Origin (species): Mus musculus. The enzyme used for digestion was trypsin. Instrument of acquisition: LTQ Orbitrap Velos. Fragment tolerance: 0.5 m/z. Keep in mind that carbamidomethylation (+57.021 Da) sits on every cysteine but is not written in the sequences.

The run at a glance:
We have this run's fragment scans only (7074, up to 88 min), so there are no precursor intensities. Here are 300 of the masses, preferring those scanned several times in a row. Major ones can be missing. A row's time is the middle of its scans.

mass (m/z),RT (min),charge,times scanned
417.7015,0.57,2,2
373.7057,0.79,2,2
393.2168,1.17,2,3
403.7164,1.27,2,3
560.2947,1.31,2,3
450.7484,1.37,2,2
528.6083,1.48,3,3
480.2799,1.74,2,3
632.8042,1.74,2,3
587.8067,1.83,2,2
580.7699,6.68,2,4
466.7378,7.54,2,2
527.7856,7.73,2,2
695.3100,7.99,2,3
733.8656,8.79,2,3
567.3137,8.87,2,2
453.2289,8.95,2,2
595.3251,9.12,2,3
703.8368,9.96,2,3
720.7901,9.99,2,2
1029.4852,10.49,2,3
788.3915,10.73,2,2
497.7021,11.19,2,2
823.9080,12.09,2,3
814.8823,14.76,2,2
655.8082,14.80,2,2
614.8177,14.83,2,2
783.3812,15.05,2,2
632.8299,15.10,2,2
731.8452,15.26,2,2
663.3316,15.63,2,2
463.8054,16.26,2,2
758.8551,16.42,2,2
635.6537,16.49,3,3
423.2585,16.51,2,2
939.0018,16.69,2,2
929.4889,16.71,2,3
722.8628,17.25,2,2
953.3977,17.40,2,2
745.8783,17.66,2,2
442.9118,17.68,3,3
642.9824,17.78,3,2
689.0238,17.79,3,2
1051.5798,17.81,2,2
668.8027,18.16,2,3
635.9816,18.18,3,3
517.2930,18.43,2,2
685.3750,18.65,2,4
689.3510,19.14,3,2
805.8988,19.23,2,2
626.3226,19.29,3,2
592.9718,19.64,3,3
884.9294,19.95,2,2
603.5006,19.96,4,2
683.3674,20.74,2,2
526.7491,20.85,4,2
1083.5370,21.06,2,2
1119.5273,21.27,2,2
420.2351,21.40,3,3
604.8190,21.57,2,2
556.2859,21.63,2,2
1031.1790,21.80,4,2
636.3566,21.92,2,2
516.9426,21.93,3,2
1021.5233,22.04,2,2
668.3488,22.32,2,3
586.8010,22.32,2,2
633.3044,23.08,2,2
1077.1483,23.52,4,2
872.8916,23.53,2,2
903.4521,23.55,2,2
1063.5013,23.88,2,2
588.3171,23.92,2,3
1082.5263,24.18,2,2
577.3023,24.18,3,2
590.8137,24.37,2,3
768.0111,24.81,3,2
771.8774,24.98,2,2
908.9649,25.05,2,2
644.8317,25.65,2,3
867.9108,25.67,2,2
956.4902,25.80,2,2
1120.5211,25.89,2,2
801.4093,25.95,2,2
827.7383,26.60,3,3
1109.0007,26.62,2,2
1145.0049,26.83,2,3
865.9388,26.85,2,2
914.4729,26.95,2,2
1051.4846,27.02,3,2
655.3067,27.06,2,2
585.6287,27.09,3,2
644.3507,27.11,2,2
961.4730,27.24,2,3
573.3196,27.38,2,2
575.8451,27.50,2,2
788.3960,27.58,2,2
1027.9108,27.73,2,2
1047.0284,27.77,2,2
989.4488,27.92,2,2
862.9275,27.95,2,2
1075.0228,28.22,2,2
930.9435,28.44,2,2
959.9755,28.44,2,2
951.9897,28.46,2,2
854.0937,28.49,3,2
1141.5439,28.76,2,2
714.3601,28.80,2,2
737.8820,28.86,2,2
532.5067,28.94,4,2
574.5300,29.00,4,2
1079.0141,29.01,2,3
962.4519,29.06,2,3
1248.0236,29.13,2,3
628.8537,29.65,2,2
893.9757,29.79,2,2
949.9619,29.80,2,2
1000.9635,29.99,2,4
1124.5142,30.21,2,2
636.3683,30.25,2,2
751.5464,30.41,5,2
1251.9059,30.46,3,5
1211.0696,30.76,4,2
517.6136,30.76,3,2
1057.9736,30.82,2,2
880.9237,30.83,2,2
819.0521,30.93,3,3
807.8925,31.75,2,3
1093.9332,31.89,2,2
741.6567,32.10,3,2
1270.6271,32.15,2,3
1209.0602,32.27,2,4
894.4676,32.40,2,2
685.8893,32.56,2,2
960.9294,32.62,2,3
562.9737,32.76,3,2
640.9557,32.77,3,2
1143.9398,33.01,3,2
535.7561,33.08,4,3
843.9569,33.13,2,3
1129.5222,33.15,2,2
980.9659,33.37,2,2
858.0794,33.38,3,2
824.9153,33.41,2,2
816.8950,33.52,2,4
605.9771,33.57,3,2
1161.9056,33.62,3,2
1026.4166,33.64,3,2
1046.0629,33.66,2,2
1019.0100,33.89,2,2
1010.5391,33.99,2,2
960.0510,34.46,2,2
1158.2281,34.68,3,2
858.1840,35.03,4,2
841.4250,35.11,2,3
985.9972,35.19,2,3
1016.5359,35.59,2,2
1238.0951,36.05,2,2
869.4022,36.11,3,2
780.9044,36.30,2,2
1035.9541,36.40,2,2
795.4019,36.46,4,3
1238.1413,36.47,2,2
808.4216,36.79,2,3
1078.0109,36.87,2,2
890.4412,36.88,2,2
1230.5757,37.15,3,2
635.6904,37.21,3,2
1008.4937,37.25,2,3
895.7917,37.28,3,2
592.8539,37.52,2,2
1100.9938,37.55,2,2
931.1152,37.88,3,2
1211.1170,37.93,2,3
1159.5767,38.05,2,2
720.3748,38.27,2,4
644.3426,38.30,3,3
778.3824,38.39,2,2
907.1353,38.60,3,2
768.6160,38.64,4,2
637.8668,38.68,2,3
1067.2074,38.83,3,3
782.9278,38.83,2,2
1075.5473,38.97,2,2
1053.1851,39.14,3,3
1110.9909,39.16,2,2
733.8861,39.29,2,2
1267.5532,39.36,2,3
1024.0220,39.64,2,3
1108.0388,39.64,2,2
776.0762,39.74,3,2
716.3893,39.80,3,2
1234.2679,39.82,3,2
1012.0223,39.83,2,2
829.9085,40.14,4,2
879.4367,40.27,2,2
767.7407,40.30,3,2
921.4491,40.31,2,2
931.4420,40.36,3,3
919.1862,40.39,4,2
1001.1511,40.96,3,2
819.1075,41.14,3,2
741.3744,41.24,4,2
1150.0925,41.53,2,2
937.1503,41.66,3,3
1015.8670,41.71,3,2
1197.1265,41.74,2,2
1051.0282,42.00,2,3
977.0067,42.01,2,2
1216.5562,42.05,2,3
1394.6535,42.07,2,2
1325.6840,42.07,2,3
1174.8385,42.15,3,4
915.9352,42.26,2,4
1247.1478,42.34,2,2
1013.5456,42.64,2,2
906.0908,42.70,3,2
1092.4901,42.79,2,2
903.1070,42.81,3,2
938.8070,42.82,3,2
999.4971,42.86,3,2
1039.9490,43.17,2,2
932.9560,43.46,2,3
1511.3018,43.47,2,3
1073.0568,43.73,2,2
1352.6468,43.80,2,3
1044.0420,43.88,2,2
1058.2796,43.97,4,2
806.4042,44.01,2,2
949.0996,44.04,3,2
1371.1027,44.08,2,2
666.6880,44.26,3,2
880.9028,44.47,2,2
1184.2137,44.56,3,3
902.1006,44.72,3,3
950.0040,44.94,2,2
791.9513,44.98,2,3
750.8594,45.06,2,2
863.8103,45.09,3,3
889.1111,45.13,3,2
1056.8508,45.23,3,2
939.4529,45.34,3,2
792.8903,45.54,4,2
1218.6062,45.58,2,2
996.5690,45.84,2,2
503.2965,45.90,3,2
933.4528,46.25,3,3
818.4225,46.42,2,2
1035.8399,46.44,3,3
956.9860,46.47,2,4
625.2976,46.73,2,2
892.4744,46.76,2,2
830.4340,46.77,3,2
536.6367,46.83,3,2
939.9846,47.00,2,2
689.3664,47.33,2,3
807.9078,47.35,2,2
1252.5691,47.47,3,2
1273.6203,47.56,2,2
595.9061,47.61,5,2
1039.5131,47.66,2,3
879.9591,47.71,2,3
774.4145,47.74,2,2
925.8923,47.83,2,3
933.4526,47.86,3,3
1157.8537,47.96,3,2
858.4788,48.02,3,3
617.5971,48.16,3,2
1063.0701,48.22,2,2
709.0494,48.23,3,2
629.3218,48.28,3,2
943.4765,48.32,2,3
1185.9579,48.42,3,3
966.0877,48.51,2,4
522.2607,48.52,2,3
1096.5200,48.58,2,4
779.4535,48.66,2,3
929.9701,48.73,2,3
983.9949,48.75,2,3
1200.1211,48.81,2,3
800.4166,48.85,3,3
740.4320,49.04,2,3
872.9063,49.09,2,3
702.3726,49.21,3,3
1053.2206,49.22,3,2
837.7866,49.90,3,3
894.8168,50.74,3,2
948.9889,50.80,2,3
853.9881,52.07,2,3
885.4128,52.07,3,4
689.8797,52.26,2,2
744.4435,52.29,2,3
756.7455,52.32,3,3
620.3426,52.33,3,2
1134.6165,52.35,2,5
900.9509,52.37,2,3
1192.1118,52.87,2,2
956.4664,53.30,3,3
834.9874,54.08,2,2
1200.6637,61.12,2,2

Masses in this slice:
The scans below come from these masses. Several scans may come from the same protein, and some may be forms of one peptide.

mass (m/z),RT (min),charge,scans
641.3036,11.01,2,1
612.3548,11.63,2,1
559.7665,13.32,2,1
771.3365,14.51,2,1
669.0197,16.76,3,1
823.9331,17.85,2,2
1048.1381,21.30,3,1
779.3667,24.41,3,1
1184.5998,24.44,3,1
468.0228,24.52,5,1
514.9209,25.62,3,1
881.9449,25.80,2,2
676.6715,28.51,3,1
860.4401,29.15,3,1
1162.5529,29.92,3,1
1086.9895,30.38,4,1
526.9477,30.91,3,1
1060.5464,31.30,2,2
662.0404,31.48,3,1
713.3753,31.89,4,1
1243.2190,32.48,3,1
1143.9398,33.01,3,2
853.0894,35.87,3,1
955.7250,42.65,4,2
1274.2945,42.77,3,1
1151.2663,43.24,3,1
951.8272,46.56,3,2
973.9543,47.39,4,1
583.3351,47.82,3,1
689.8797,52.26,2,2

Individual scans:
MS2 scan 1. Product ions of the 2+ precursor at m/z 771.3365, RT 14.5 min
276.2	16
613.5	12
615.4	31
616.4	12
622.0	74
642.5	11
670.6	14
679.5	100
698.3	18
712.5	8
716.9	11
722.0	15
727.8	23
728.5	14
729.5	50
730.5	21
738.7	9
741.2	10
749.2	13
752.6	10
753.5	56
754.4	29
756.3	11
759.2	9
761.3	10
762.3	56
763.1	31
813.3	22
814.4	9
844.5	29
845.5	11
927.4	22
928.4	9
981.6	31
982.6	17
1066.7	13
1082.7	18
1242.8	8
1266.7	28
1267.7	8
Proposed peptide: SPDCTHDNPLETR
Confidence in the match: 99%
What each peak is: 276.2 = y2; 615.4 = y5; 616.4 = y5 13C; 622.0 = y10^2+; 679.5 = y11^2+; 698.3 = b6; 712.5 = y6-NH3; 729.5 = y6; 730.5 = y6 13C; 762.3 = precursor-H2O^2+; 813.3 = b7; 814.4 = b7 13C; 844.5 = y7; 845.5 = y7 13C; 927.4 = b8; 928.4 = b8 13C; 981.6 = y8; 982.6 = y8 13C; 1082.7 = y9; 1242.8 = y10; 1266.7 = b11; 1267.7 = b11 13C

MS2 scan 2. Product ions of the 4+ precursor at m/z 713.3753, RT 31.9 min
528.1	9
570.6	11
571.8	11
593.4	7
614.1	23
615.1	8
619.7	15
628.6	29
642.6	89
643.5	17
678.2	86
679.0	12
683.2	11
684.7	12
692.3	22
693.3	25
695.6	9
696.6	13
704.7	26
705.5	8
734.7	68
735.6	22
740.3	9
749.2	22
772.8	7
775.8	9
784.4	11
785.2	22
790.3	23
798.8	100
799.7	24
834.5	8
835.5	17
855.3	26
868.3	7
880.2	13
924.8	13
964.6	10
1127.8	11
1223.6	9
Proposed peptide: LPKNETDESQIQLAGGDVELPRELAK
Confidence in the match: 90%
What each peak is: 528.1 = y9^2+; 570.6 = y16^3+; 614.1 = y11^2+; 628.6 = b11^2+; 678.2 = y13^2+; 692.3 = b12^2+; 734.7 = y14^2+; 749.2 = b13^2+; 784.4 = b14^2+; 798.8 = y15^2+; 855.3 = y16^2+

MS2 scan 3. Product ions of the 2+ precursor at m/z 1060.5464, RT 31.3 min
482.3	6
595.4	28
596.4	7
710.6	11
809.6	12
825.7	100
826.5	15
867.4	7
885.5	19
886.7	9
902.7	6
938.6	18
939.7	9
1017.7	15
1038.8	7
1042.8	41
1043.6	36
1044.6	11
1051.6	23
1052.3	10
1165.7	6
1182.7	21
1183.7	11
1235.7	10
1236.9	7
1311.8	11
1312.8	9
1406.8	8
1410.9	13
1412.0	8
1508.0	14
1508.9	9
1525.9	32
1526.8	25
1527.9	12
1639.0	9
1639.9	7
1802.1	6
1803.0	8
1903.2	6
Proposed peptide: EILDSRGNPTVEVDLYTAK
Confidence in the match: 99%
What each peak is: 482.3 = y4; 595.4 = y5; 596.4 = y5 13C; 710.6 = y6; 809.6 = y7; 825.7 = y15^2+; 867.4 = b8-H2O; 885.5 = b8; 886.7 = b8 13C; 938.6 = y8; 939.7 = y8 13C; 1051.6 = precursor-H2O^2+; 1165.7 = b11-NH3; 1182.7 = b11; 1183.7 = b11 13C; 1235.7 = y11; 1236.9 = y11 13C; 1311.8 = b12; 1312.8 = b12 13C; 1406.8 = y13; 1410.9 = b13; 1412.0 = b13 13C; 1508.0 = b14-H2O; 1508.9 = b14-H2O 13C; 1525.9 = b14; 1526.8 = b14 13C; 1639.0 = b15; 1639.9 = b15 13C; 1802.1 = b16; 1803.0 = b16 13C; 1903.2 = b17

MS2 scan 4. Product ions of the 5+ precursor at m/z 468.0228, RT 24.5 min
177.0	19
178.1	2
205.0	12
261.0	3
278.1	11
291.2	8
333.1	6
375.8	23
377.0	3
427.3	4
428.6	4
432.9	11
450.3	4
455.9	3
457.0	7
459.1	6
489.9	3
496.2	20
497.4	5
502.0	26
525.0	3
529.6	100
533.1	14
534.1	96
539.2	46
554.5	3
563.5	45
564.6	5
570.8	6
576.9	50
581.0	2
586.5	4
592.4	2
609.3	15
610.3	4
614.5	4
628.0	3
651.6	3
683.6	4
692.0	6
Proposed peptide: GFQYILESDHHSGDYKHFR
Confidence in the match: 99%
What each peak is: 177.0 = a2; 205.0 = b2; 333.1 = b3; 375.8 = y5^2+; 496.2 = b4; 497.4 = b4 13C; 529.6 = b14^3+; 539.2 = y13^3+; 576.9 = y14^3+; 609.3 = b5; 610.3 = b5 13C

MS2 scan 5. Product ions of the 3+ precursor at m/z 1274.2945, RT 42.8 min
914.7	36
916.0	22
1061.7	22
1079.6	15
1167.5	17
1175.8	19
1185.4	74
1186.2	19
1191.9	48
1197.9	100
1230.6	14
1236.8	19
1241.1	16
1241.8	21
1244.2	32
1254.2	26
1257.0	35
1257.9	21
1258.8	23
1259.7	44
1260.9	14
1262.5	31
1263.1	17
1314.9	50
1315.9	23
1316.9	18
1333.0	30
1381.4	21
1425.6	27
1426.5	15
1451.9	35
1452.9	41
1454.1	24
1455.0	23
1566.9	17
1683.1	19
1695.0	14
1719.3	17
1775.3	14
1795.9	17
Proposed peptide: MVPEEEQELRAQ(+0.98)LEQLTTKDHGPVFGPCSQLPR
Confidence in the match: 35%
Alternatives: MVPEEEQELRAQLEQ(+0.98)LTTKDHGPVFGPCSQLPR, 25%; MVPEEEQ(+0.98)ELRAQLEQLTTKDHGPVFGPCSQLPR, 10%; something else, 30%
What each peak is for the first candidate: 914.7 = y8; 1061.7 = y9; 1079.6 = y28^3+; 1197.9 = y31^3+; 1241.8 = b10; 1254.2 = b21^2+; 1257.9 = y11; 1314.9 = y12; 1315.9 = y12 13C; 1425.6 = y25^2+; 1451.9 = y13; 1566.9 = y14; 1683.1 = y29^2+; 1695.0 = y15; 1719.3 = b30^2+; 1795.9 = y31^2+ or y16

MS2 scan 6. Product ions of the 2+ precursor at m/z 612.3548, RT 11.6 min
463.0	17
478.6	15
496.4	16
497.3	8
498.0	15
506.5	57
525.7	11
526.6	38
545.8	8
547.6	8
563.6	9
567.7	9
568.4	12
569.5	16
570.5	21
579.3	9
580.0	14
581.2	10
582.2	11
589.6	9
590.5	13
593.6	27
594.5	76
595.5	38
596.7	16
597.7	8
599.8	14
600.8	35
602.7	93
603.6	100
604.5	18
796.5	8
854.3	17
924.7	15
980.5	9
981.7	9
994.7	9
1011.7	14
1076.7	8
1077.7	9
Proposed peptide: LVSPEQPPKTK
Confidence in the match: 95%
What each peak is: 463.0 = y8^2+; 506.5 = y9^2+; 526.6 = b5; 570.5 = y5; 603.6 = precursor-H2O^2+; 924.7 = y8; 1011.7 = y9; 1077.7 = b10

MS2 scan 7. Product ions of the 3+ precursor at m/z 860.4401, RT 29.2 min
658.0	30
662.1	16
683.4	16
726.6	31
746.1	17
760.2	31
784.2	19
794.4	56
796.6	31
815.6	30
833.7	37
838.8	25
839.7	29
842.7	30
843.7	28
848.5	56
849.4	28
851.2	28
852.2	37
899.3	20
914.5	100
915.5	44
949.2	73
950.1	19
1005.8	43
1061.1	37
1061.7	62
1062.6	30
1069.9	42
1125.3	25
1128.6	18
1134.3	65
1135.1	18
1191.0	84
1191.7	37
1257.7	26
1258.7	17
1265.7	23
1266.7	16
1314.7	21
Proposed peptide: AQLEQLTTKDHGPVFGPCSQLPR
Confidence in the match: 99%
What each peak is: 658.0 = y12^2+; 662.1 = b12^2+; 683.4 = b6; 726.6 = y13^2+; 760.2 = y6 or b14^2+; 784.2 = y14^2+ or b7; 794.4 = y21^3+; 833.7 = b15^2+; 914.5 = y8; 915.5 = y8 13C; 949.2 = y17^2+; 1005.8 = y18^2+; 1061.7 = y9; 1062.6 = y9 13C; 1069.9 = y19^2+; 1128.6 = b10; 1134.3 = y20^2+; 1191.0 = y21^2+; 1257.7 = y11; 1258.7 = y11 13C; 1265.7 = b11; 1266.7 = b11 13C; 1314.7 = y12

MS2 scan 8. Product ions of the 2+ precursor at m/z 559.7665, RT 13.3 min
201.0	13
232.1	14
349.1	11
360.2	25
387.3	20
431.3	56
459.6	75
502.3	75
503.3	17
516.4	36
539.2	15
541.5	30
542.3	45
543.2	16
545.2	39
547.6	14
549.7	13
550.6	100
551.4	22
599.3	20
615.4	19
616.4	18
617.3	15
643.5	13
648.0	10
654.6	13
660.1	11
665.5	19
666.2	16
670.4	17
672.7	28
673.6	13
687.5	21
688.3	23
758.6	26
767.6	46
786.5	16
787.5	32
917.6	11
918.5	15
Proposed peptide: M(+15.99)PGEEGAGKAR
Confidence in the match: 90%
What each peak is: 431.3 = y4 or b4; 502.3 = y5; 503.3 = y5 13C; 542.3 = b5-H2O or y6-NH3; 550.6 = precursor-H2O^2+; 599.3 = b6-H2O; 670.4 = b7-H2O or y7-H2O; 688.3 = b7 or y7

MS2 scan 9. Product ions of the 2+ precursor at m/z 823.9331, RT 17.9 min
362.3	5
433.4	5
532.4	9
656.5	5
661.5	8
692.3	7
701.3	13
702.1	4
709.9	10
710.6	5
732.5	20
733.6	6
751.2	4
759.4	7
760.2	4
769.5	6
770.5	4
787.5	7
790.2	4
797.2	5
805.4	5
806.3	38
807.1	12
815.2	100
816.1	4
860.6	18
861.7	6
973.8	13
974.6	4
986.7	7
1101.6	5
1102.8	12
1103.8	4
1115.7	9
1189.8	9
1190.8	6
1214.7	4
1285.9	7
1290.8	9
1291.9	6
Proposed peptide: EVQTSELKAEVASQK
Confidence in the match: 99%
What each peak is: 362.3 = y3; 433.4 = y4; 532.4 = y5; 656.5 = b6-H2O; 661.5 = y6; 701.3 = y13-H2O^2+; 709.9 = y13^2+; 732.5 = y7; 733.6 = y7 13C; 769.5 = b7-H2O; 787.5 = b7; 815.2 = precursor-H2O^2+; 860.6 = y8; 861.7 = y8 13C; 973.8 = y9; 974.6 = y9 13C; 986.7 = b9; 1102.8 = y10; 1103.8 = y10 13C; 1115.7 = b10; 1189.8 = y11; 1190.8 = y11 13C; 1214.7 = b11; 1285.9 = b12; 1290.8 = y12; 1291.9 = y12 13C

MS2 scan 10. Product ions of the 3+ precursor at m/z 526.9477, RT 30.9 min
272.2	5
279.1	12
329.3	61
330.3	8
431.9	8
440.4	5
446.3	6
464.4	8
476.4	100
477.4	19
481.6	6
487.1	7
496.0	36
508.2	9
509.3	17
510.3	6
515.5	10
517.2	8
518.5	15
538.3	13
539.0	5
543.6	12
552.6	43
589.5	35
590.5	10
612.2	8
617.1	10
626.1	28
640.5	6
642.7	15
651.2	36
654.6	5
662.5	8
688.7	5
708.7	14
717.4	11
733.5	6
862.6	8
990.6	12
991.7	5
Proposed peptide: YDGKVVAEQLFGPR
Confidence in the match: 99%
What each peak is: 272.2 = y2; 279.1 = b2; 329.3 = y3; 431.9 = b8^2+; 446.3 = b4-H2O; 464.4 = b4; 476.4 = y4; 477.4 = y4 13C; 487.1 = b9-H2O^2+; 496.0 = b9^2+; 543.6 = b10-H2O^2+; 552.6 = b10^2+; 589.5 = y5; 590.5 = y5 13C; 617.1 = b11-H2O^2+; 626.1 = b11^2+; 651.2 = y12^2+; 654.6 = b12^2+; 662.5 = b6; 708.7 = y13^2+; 717.4 = y6; 733.5 = b7; 862.6 = b8; 990.6 = b9; 991.7 = b9 13C

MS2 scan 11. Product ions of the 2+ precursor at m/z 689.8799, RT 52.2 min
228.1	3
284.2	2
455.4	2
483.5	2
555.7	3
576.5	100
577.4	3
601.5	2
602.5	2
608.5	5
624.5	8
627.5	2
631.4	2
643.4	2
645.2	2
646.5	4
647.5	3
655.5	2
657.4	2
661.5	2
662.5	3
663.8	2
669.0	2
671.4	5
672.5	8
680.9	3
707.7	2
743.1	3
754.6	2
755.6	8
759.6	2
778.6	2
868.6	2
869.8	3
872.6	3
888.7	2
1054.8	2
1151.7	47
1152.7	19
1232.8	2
Proposed peptide: NLPWLFTFNVK
Confidence in the match: 99%
What each peak is: 228.1 = b2; 576.5 = y9^2+; 608.5 = y5; 624.5 = b5; 680.9 = precursor-H2O^2+; 755.6 = y6; 872.6 = b7; 1151.7 = y9; 1152.7 = y9 13C; 1232.8 = b10

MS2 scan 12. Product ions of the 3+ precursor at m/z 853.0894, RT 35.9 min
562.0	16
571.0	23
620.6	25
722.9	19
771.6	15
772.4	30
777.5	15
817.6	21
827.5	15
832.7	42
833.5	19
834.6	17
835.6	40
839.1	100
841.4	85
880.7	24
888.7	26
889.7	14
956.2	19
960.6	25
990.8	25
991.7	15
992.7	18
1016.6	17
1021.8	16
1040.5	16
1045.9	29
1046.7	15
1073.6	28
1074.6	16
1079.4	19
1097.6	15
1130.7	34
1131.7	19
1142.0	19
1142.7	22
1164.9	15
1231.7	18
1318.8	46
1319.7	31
Proposed peptide: MGSTMEPPGGAYLHLGAVTSPVGTAR
Confidence in the match: 45%
Alternatives: ILEMDQSSVVKYGDEFQTPRSK, 10%; something else, 45%
What each peak is for the first candidate: 771.6 = y15^2+; 835.6 = y17^2+; 1016.6 = y21-H2O^2+ or b11; 1142.0 = y23^2+

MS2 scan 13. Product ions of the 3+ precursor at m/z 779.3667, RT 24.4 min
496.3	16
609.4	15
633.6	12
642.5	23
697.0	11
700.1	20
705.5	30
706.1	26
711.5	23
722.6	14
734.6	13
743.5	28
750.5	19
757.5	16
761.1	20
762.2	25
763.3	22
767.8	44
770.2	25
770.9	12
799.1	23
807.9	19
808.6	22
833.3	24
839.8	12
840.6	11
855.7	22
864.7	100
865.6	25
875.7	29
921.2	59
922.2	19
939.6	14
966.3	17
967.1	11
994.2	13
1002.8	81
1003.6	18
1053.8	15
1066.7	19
Proposed peptide: GFQYILESDHHSGDYKHFR
Confidence in the match: 99%
What each peak is: 496.3 = b4 or y12^3+; 609.4 = b5; 642.5 = y10^2+; 700.1 = y11^2+; 705.5 = b6-NH3 or y17-H2O^3+; 722.6 = b6; 743.5 = y12^2+; 750.5 = y5; 807.9 = y13^2+; 864.7 = y14^2+; 875.7 = b15^2+; 921.2 = y15^2+; 939.6 = b16^2+; 1002.8 = y16^2+; 1053.8 = b9; 1066.7 = y17^2+

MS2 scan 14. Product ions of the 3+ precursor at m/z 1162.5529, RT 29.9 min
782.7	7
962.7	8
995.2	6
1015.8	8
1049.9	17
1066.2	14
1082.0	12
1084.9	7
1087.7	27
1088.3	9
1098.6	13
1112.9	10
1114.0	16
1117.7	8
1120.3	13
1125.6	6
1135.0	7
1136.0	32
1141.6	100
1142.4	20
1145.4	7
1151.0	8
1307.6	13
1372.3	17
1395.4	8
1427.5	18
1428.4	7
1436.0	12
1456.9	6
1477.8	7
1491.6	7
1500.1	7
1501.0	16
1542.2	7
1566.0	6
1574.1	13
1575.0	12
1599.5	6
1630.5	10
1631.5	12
Proposed peptide: IIIFEQENFQGHSHELSGPCPNLKETGM(+15.99)EK
Confidence in the match: 90%
What each peak is: 782.7 = y14^2+; 1015.8 = y18^2+; 1112.9 = y20^2+; 1114.0 = b29^3+; 1117.7 = b9-NH3; 1436.0 = y25^2+; 1456.9 = b12; 1500.1 = y26^2+; 1574.1 = y27^2+; 1630.5 = y28^2+

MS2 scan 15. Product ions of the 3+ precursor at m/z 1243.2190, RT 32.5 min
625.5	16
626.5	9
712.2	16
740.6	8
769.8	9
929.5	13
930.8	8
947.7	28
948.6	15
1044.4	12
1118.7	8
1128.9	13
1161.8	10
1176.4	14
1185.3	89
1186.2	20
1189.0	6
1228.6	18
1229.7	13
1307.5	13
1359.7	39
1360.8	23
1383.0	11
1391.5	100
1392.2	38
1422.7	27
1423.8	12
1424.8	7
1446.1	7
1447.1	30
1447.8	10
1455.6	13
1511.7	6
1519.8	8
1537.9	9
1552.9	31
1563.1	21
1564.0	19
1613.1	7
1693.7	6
Proposed peptide: MNVCVSKQPAIMPGQSYGLEDGSCSYKDFSESR
Confidence in the match: 90%
What each peak is: 625.5 = y5; 626.5 = y5 13C; 712.2 = y12^2+; 740.6 = y6; 769.8 = y13^2+; 929.5 = b8-H2O; 947.7 = b8; 948.6 = b8 13C; 1044.4 = y18^2+ or b9; 1118.7 = y9; 1128.9 = y30^3+; 1161.8 = y31^3+; 1185.3 = y21^2+; 1228.6 = b11; 1229.7 = b11 13C; 1307.5 = y23^2+; 1359.7 = b12; 1360.8 = b12 13C; 1391.5 = y25^2+; 1422.7 = y12; 1423.8 = y12 13C; 1446.1 = y26-H2O^2+; 1537.9 = y13; 1563.1 = y28^2+

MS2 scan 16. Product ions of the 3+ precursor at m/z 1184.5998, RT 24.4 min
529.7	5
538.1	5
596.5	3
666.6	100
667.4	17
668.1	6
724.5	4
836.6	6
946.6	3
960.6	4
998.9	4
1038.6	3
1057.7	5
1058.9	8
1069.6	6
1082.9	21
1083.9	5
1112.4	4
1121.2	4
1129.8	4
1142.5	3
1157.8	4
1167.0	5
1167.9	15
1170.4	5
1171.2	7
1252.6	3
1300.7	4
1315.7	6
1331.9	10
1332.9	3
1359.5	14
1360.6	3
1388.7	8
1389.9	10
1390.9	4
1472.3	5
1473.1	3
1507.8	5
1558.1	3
Proposed peptide: (+42.01)-ATPARAPESPPAAEPAPAVGPAGDPCPPRQPQPVR
Confidence in the match: 60%
Alternatives: something else, 40%
What each peak is: 538.1 = y9^2+; 596.5 = y5; 724.5 = y6; 960.6 = y8-NH3; 998.9 = y19^2+; 1082.9 = y21^2+; 1331.9 = y11; 1332.9 = y11 13C; 1388.7 = b14

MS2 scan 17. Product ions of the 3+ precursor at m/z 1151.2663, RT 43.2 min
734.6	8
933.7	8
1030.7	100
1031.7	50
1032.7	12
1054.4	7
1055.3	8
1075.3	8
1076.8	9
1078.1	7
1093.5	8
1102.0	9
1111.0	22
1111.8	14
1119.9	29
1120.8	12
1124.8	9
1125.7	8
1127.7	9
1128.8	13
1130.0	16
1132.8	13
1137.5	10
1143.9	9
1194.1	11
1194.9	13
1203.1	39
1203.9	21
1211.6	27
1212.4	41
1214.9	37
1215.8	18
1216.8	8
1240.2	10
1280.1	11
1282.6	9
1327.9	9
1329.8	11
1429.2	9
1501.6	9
Proposed peptide: QTVNRGGGGFGGGPGPGGLQSGQTIALPAQGLIEFR
Confidence in the match: 90%
What each peak is: 734.6 = y6; 933.7 = y8; 1030.7 = y9; 1054.4 = b24-H2O^2+; 1075.3 = y34^3+; 1119.9 = b25^2+; 1127.7 = b13-H2O; 1143.9 = y10; 1211.6 = y25^2+ or b27^2+; 1214.9 = y11; 1215.8 = y11 13C; 1327.9 = y12; 1429.2 = y13; 1501.6 = b33^2+

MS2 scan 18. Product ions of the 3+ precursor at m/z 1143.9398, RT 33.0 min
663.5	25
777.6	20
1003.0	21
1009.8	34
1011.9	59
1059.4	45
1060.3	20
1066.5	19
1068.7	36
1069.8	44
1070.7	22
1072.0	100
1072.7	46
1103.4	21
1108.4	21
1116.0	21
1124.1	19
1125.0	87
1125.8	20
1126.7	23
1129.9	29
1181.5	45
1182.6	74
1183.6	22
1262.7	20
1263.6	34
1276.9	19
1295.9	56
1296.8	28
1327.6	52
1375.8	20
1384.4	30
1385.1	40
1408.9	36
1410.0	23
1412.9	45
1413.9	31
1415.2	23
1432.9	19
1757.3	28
Proposed peptide: TDSLSSLRPIKVDSQEHKIILYENPNFTGK
Confidence in the match: 90%
What each peak is: 663.5 = y6; 777.6 = y7; 1003.0 = b18-H2O^2+; 1009.8 = y17^2+; 1011.9 = b18^2+; 1059.4 = b19-H2O^2+; 1069.8 = y9; 1072.0 = y28^3+; 1116.0 = b20-H2O^2+; 1125.0 = b20^2+; 1181.5 = b21^2+; 1182.6 = y10; 1183.6 = y10 13C; 1262.7 = b22^2+; 1276.9 = y22-H2O^2+; 1295.9 = y11; 1296.8 = y11 13C; 1327.6 = b23^2+; 1384.4 = b24^2+; 1408.9 = y12; 1410.0 = y12 13C; 1412.9 = b13; 1413.9 = b13 13C; 1432.9 = b25^2+

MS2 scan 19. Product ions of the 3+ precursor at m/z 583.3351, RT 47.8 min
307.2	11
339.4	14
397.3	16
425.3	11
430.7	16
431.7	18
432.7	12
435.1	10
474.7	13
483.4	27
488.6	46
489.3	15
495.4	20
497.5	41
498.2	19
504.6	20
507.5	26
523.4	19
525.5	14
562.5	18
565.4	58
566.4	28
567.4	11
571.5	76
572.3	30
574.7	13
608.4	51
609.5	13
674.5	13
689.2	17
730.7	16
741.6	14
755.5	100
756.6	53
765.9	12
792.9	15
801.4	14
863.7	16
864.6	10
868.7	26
Proposed peptide: QLKNLPWLFTFNVK
Confidence in the match: 90%
What each peak is: 435.1 = y7^2+; 488.6 = b8-H2O^2+; 497.5 = b8^2+; 507.5 = y4; 608.4 = y5; 609.5 = y5 13C; 755.5 = y6; 756.6 = y6 13C; 868.7 = y7

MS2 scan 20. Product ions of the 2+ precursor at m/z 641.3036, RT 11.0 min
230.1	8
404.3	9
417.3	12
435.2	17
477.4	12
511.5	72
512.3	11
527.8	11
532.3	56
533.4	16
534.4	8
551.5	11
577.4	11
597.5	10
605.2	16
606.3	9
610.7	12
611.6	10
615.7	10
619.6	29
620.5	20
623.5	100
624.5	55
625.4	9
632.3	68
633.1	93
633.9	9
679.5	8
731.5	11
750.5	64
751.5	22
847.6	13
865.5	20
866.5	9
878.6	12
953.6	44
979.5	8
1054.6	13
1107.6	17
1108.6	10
Proposed peptide: MERDAQFTQR
Confidence in the match: 99%
What each peak is: 404.3 = y3; 417.3 = b3; 511.5 = y8^2+; 532.3 = b4; 551.5 = y4; 632.3 = precursor-H2O^2+; 679.5 = y5; 731.5 = b6; 750.5 = y6; 751.5 = y6 13C; 865.5 = y7; 866.5 = y7 13C; 878.6 = b7; 979.5 = b8; 1107.6 = b9; 1108.6 = b9 13C

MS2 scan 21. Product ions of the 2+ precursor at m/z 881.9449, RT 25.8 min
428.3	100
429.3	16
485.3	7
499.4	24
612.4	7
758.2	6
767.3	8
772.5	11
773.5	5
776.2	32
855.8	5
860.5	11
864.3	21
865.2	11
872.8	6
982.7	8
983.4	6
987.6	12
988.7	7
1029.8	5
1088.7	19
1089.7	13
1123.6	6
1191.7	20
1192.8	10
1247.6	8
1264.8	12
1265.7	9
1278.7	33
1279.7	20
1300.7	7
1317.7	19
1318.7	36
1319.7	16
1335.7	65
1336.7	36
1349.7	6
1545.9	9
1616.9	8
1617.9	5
Proposed peptide: QFWNVPNAM(+15.99)SQLRR
Confidence in the match: 75%
Alternatives: STNEENTVNKEVSAIK, 10%; something else, 15%
What each peak is for the first candidate: 772.5 = b6; 773.5 = b6 13C; 860.5 = y7-NH3; 1088.7 = y9; 1089.7 = y9 13C; 1191.7 = b10; 1192.8 = b10 13C; 1616.9 = y13-H2O

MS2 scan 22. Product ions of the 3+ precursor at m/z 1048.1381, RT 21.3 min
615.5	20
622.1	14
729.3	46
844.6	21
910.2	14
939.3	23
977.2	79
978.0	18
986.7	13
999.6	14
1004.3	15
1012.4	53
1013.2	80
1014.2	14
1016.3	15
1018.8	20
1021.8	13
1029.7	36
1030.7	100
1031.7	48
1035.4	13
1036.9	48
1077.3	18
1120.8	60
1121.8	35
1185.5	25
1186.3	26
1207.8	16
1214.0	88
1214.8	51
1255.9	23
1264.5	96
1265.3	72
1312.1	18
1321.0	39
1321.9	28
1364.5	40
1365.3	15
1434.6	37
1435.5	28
Compared with scan 1, the neutral mass is about 1600.73 Da heavier. Recurring here: scan 1's y5, y6, y7 and y10^2+.
Proposed peptide: VDNSSLTGESEPQTRSPDCTHDNPLETR
Confidence in the match: 90%
What each peak is: 615.5 = y5; 622.1 = y10^2+; 729.3 = y6; 844.6 = y7; 977.2 = y26^3+; 1012.4 = y17^2+; 1077.3 = y18^2+; 1120.8 = y19^2+; 1185.5 = y20^2+; 1207.8 = b22^2+; 1214.0 = y21^2+; 1264.5 = y22^2+ or b23^2+; 1321.0 = y23^2+; 1364.5 = y24^2+; 1434.6 = b26^2+

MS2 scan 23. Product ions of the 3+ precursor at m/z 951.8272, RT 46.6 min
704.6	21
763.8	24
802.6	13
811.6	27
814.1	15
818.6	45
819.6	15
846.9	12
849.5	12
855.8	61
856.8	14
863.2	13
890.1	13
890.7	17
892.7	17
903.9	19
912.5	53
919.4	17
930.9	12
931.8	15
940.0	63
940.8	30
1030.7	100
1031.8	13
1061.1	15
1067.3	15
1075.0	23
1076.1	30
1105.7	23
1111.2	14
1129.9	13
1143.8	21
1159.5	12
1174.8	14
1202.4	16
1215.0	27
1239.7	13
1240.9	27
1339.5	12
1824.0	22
Against scan 17, the neutral mass is about 598.32 Da lighter. Shared peaks include that scan's y9, y10 and y11.
Proposed peptide: GGGGFGGGPGPGGLQSGQTIALPAQGLIEFR
Confidence in the match: 90%
What each peak is: 704.6 = b18-H2O^2+; 811.6 = b20-H2O^2+; 855.8 = b21^2+; 912.5 = b13 or b22^2+; 1030.7 = y9; 1031.8 = y9 13C; 1105.7 = y22^2+; 1143.8 = y10; 1202.4 = b28^2+ or y25-H2O^2+; 1215.0 = y11; 1239.7 = y26^2+; 1824.0 = b22

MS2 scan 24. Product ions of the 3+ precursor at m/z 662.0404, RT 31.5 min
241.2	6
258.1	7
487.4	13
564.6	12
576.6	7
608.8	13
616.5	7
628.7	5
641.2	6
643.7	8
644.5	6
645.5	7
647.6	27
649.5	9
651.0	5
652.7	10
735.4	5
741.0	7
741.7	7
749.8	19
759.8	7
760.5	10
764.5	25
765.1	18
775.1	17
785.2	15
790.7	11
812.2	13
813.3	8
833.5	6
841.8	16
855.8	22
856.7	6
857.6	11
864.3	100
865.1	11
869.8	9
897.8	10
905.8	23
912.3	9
Proposed peptide: TRPLQFRVEQLEALQR
Confidence in the match: 99%
What each peak is: 241.2 = b2-NH3; 258.1 = b2; 487.4 = y4; 564.6 = b9^2+; 576.6 = y14^3+; 616.5 = y5; 749.8 = b12^2+ or y12-H2O^2+; 785.2 = b13^2+; 841.8 = b14^2+; 857.6 = y7; 864.3 = y14^2+; 905.8 = b15^2+

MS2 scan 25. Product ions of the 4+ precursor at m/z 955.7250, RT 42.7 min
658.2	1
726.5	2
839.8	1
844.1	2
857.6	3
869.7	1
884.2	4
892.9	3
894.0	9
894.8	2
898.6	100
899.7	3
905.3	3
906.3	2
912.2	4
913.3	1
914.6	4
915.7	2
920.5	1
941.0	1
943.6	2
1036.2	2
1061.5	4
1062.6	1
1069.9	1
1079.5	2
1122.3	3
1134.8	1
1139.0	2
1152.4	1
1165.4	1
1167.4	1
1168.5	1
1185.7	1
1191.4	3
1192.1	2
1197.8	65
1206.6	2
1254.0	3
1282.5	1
Proposed peptide: MVPEEEQELRAQLEQLTTKDHGPVFGPCSQLPR
Confidence in the match: 90%
What each peak is: 857.6 = y7; 898.6 = y16^2+; 914.6 = y8; 915.7 = y8 13C; 1061.5 = y9; 1062.6 = y9 13C; 1122.3 = y29^3+; 1254.0 = b21^2+

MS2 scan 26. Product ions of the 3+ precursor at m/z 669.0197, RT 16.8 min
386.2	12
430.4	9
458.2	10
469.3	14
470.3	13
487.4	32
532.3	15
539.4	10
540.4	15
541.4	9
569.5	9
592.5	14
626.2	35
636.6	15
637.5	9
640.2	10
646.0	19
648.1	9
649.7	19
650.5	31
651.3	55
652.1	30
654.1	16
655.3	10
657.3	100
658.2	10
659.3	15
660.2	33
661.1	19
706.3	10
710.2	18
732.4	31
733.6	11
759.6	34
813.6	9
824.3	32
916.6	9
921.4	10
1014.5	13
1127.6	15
Compared with scan 9, this peptide measures about 358.19 Da heavier. The peaks in common include scan 9's y5, y7 and y13^2+.
Proposed peptide: ETKEVQTSELKAEVASQK
Confidence in the match: 99%
What each peak is: 487.4 = y9^2+; 532.3 = y5; 592.5 = y16^3+; 626.2 = y17^3+; 646.0 = y12^2+; 710.2 = y13^2+; 732.4 = y7; 733.6 = y7 13C; 759.6 = y14^2+; 813.6 = b15-H2O^2+; 824.3 = y15^2+; 1014.5 = b9-H2O; 1127.6 = b10-H2O

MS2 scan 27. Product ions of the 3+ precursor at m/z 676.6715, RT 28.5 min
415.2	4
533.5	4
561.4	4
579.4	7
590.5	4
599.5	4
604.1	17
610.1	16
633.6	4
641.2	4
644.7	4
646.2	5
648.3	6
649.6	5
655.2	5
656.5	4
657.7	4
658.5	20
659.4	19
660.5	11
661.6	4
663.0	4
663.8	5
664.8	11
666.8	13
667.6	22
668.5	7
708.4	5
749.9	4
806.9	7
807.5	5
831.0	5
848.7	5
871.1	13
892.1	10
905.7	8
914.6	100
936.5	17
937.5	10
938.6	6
Proposed peptide: (+42.01)-MLENYRNLTAIGYNWK
Confidence in the match: 99%
What each peak is: 533.5 = y9^2+; 590.5 = y10^2+; 610.1 = y4; 749.9 = y12^2+; 806.9 = y13^2+

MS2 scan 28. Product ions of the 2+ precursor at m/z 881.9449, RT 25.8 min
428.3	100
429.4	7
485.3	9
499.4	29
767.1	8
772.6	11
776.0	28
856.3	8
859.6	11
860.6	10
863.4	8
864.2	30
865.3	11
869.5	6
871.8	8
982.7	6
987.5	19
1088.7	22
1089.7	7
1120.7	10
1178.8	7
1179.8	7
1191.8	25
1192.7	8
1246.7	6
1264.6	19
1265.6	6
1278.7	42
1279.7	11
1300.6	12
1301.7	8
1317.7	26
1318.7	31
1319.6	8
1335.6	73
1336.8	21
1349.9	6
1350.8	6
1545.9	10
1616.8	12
Proposed peptide: QFWNVPNAM(+15.99)SQLRR
Confidence in the match: 80%
Alternatives: STNEENTVNKEVSAIK, 10%; something else, 10%
What each peak is for the first candidate: 772.6 = b6; 859.6 = y7-H2O; 869.5 = b7-NH3; 1088.7 = y9; 1089.7 = y9 13C; 1191.8 = b10; 1192.7 = b10 13C; 1616.8 = y13-H2O

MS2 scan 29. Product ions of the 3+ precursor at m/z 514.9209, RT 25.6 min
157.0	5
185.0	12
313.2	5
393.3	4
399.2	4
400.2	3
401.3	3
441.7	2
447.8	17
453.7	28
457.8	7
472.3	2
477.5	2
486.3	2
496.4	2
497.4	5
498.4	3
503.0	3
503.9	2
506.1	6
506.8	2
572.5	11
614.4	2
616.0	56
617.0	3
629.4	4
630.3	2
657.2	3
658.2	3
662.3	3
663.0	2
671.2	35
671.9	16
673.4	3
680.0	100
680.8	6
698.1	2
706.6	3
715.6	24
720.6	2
Proposed peptide: (-17.03)-QVTGEMTPPLHGHR
Confidence in the match: 45%
Alternatives: something else, 55%
What each peak is: 185.0 = y3^2+ or b4^2+; 453.7 = b9-H2O^2+; 457.8 = y8^2+; 616.0 = y11^2+ or b12^2+; 629.4 = b6; 630.3 = b6 13C

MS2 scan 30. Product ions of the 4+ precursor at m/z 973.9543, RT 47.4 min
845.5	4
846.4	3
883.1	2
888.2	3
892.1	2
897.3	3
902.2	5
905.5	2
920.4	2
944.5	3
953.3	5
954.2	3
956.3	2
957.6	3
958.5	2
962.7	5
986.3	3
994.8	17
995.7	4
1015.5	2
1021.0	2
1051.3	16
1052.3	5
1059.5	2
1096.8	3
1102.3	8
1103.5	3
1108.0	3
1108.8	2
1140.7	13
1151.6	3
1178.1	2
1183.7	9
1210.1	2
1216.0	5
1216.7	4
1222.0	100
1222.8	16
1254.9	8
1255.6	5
Proposed peptide: MVDEDQDEEEEKDSILGQLQNLQNMDLDTIKEK
Confidence in the match: 90%
What each peak is: 994.8 = y17^2+; 1051.3 = y18^2+; 1102.3 = y28^3+ or b19^2+; 1140.7 = y29^3+; 1222.0 = y31^3+

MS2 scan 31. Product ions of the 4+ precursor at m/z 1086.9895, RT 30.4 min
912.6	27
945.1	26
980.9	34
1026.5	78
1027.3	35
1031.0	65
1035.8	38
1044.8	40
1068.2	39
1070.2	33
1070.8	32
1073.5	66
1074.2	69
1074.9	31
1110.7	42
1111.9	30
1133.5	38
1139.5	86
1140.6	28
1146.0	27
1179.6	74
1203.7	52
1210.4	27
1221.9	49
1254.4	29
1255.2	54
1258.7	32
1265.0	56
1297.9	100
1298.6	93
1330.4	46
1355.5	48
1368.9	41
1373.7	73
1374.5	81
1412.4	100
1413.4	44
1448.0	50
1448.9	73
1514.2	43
Proposed peptide: LILDVEKTPTPLMANDSTETSEAGEEEEDHEGDSENKER
Confidence in the match: 90%
What each peak is: 912.6 = b8; 945.1 = y16^2+; 1110.7 = b10; 1203.7 = y21^2+; 1254.4 = y22^2+; 1297.9 = y23^2+ or y35^3+; 1355.5 = y24^2+; 1412.4 = y25^2+; 1448.0 = y26^2+

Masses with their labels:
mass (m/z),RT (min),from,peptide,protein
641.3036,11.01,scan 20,MERDAQFTQR,Cplx3
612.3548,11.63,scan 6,LVSPEQPPKTK,Epb41l2
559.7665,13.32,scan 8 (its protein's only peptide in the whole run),M(+15.99)PGEEGAGKAR,Pnma6e (rests on one peptide)
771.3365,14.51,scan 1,SPDCTHDNPLETR,Atp1a3
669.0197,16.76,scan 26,ETKEVQTSELKAEVASQK,Epb41l2
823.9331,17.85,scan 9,EVQTSELKAEVASQK,Epb41l2
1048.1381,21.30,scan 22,VDNSSLTGESEPQTRSPDCTHDNPLETR,Atp1a3
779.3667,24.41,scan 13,GFQYILESDHHSGDYKHFR,Cryba4
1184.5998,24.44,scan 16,(+42.01)-ATPARAPESPPAAEPAPAVGPAGDPCPPRQPQPVR (uncertain),"Polr2m, if the peptide is right"
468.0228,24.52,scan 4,GFQYILESDHHSGDYKHFR,Cryba4
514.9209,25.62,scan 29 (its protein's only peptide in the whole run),(-17.03)-QVTGEMTPPLHGHR (only a guess),"Robo3, if the peptide is right (rests on one peptide)"
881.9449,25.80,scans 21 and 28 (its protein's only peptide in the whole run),QFWNVPNAM(+15.99)SQLRR (uncertain),"Arih1, if the peptide is right (rests on one peptide)"
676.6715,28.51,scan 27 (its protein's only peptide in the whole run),(+42.01)-MLENYRNLTAIGYNWK,Zfp936 (rests on one peptide)
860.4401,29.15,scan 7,AQLEQLTTKDHGPVFGPCSQLPR,Rlbp1
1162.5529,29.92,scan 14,IIIFEQENFQGHSHELSGPCPNLKETGM(+15.99)EK,Crybb2
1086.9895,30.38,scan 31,LILDVEKTPTPLMANDSTETSEAGEEEEDHEGDSENKER,Vat1l
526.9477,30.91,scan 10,YDGKVVAEQLFGPR,Rlbp1
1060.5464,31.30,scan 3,EILDSRGNPTVEVDLYTAK,Eno2
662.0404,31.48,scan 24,TRPLQFRVEQLEALQR,Aldh3a1
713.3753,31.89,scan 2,LPKNETDESQIQLAGGDVELPRELAK,Cplx3
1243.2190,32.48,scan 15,MNVCVSKQPAIMPGQSYGLEDGSCSYKDFSESR,Hnrnpl
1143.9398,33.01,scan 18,TDSLSSLRPIKVDSQEHKIILYENPNFTGK,Crybb2
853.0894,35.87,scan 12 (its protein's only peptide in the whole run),MGSTMEPPGGAYLHLGAVTSPVGTAR (only a guess),"Myadml2, if the peptide is right (rests on one peptide)"
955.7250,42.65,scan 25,MVPEEEQELRAQLEQLTTKDHGPVFGPCSQLPR,Rlbp1
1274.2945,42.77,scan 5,MVPEEEQELRAQ(+0.98)LEQLTTKDHGPVFGPCSQLPR (only a guess),"Rlbp1, if the peptide is right"
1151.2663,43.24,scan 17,QTVNRGGGGFGGGPGPGGLQSGQTIALPAQGLIEFR,Purb
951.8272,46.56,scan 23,GGGGFGGGPGPGGLQSGQTIALPAQGLIEFR,Purb
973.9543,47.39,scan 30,MVDEDQDEEEEKDSILGQLQNLQNMDLDTIKEK,Cplx4
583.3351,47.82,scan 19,QLKNLPWLFTFNVK,Epb41l2
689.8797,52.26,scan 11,NLPWLFTFNVK,Epb41l2

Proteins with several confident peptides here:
- Scans 1 and 22: 2 peptides of Sodium/potassium-transporting ATPase subunit alpha-3 (Atp1a3, Q6PIC6). These scans cover residues 203-230 of its 1013 residues.
- Scans 2 and 20: 2 peptides of Complexin-3 (Cplx3, Q8R1B5). These scans cover residues 56-65 and 82-107 of its 158 residues.
- Scans 6, 9, 11, 19 and 26: 5 peptides of Band 4.1-like protein 2 (Epb41l2, O70318). These scans cover residues 186-203, 275-288 and 490-500 of its 988 residues.
- Scans 7, 10 and 25: 3 peptides of Retinaldehyde-binding protein 1 (Rlbp1, Q9Z275). These scans cover residues 10-42 and 296-309 of its 317 residues. Scan 5 may belong here too.
- Scans 14 and 18: 2 peptides of Beta-crystallin B2 (Crybb2, P62696). These scans cover residues 19-48 and 91-120 of its 205 residues.
- Scans 17 and 23: 2 peptides of Transcriptional regulator protein Pur-beta (Purb, O35295). These scans cover residues 160-195 of its 324 residues.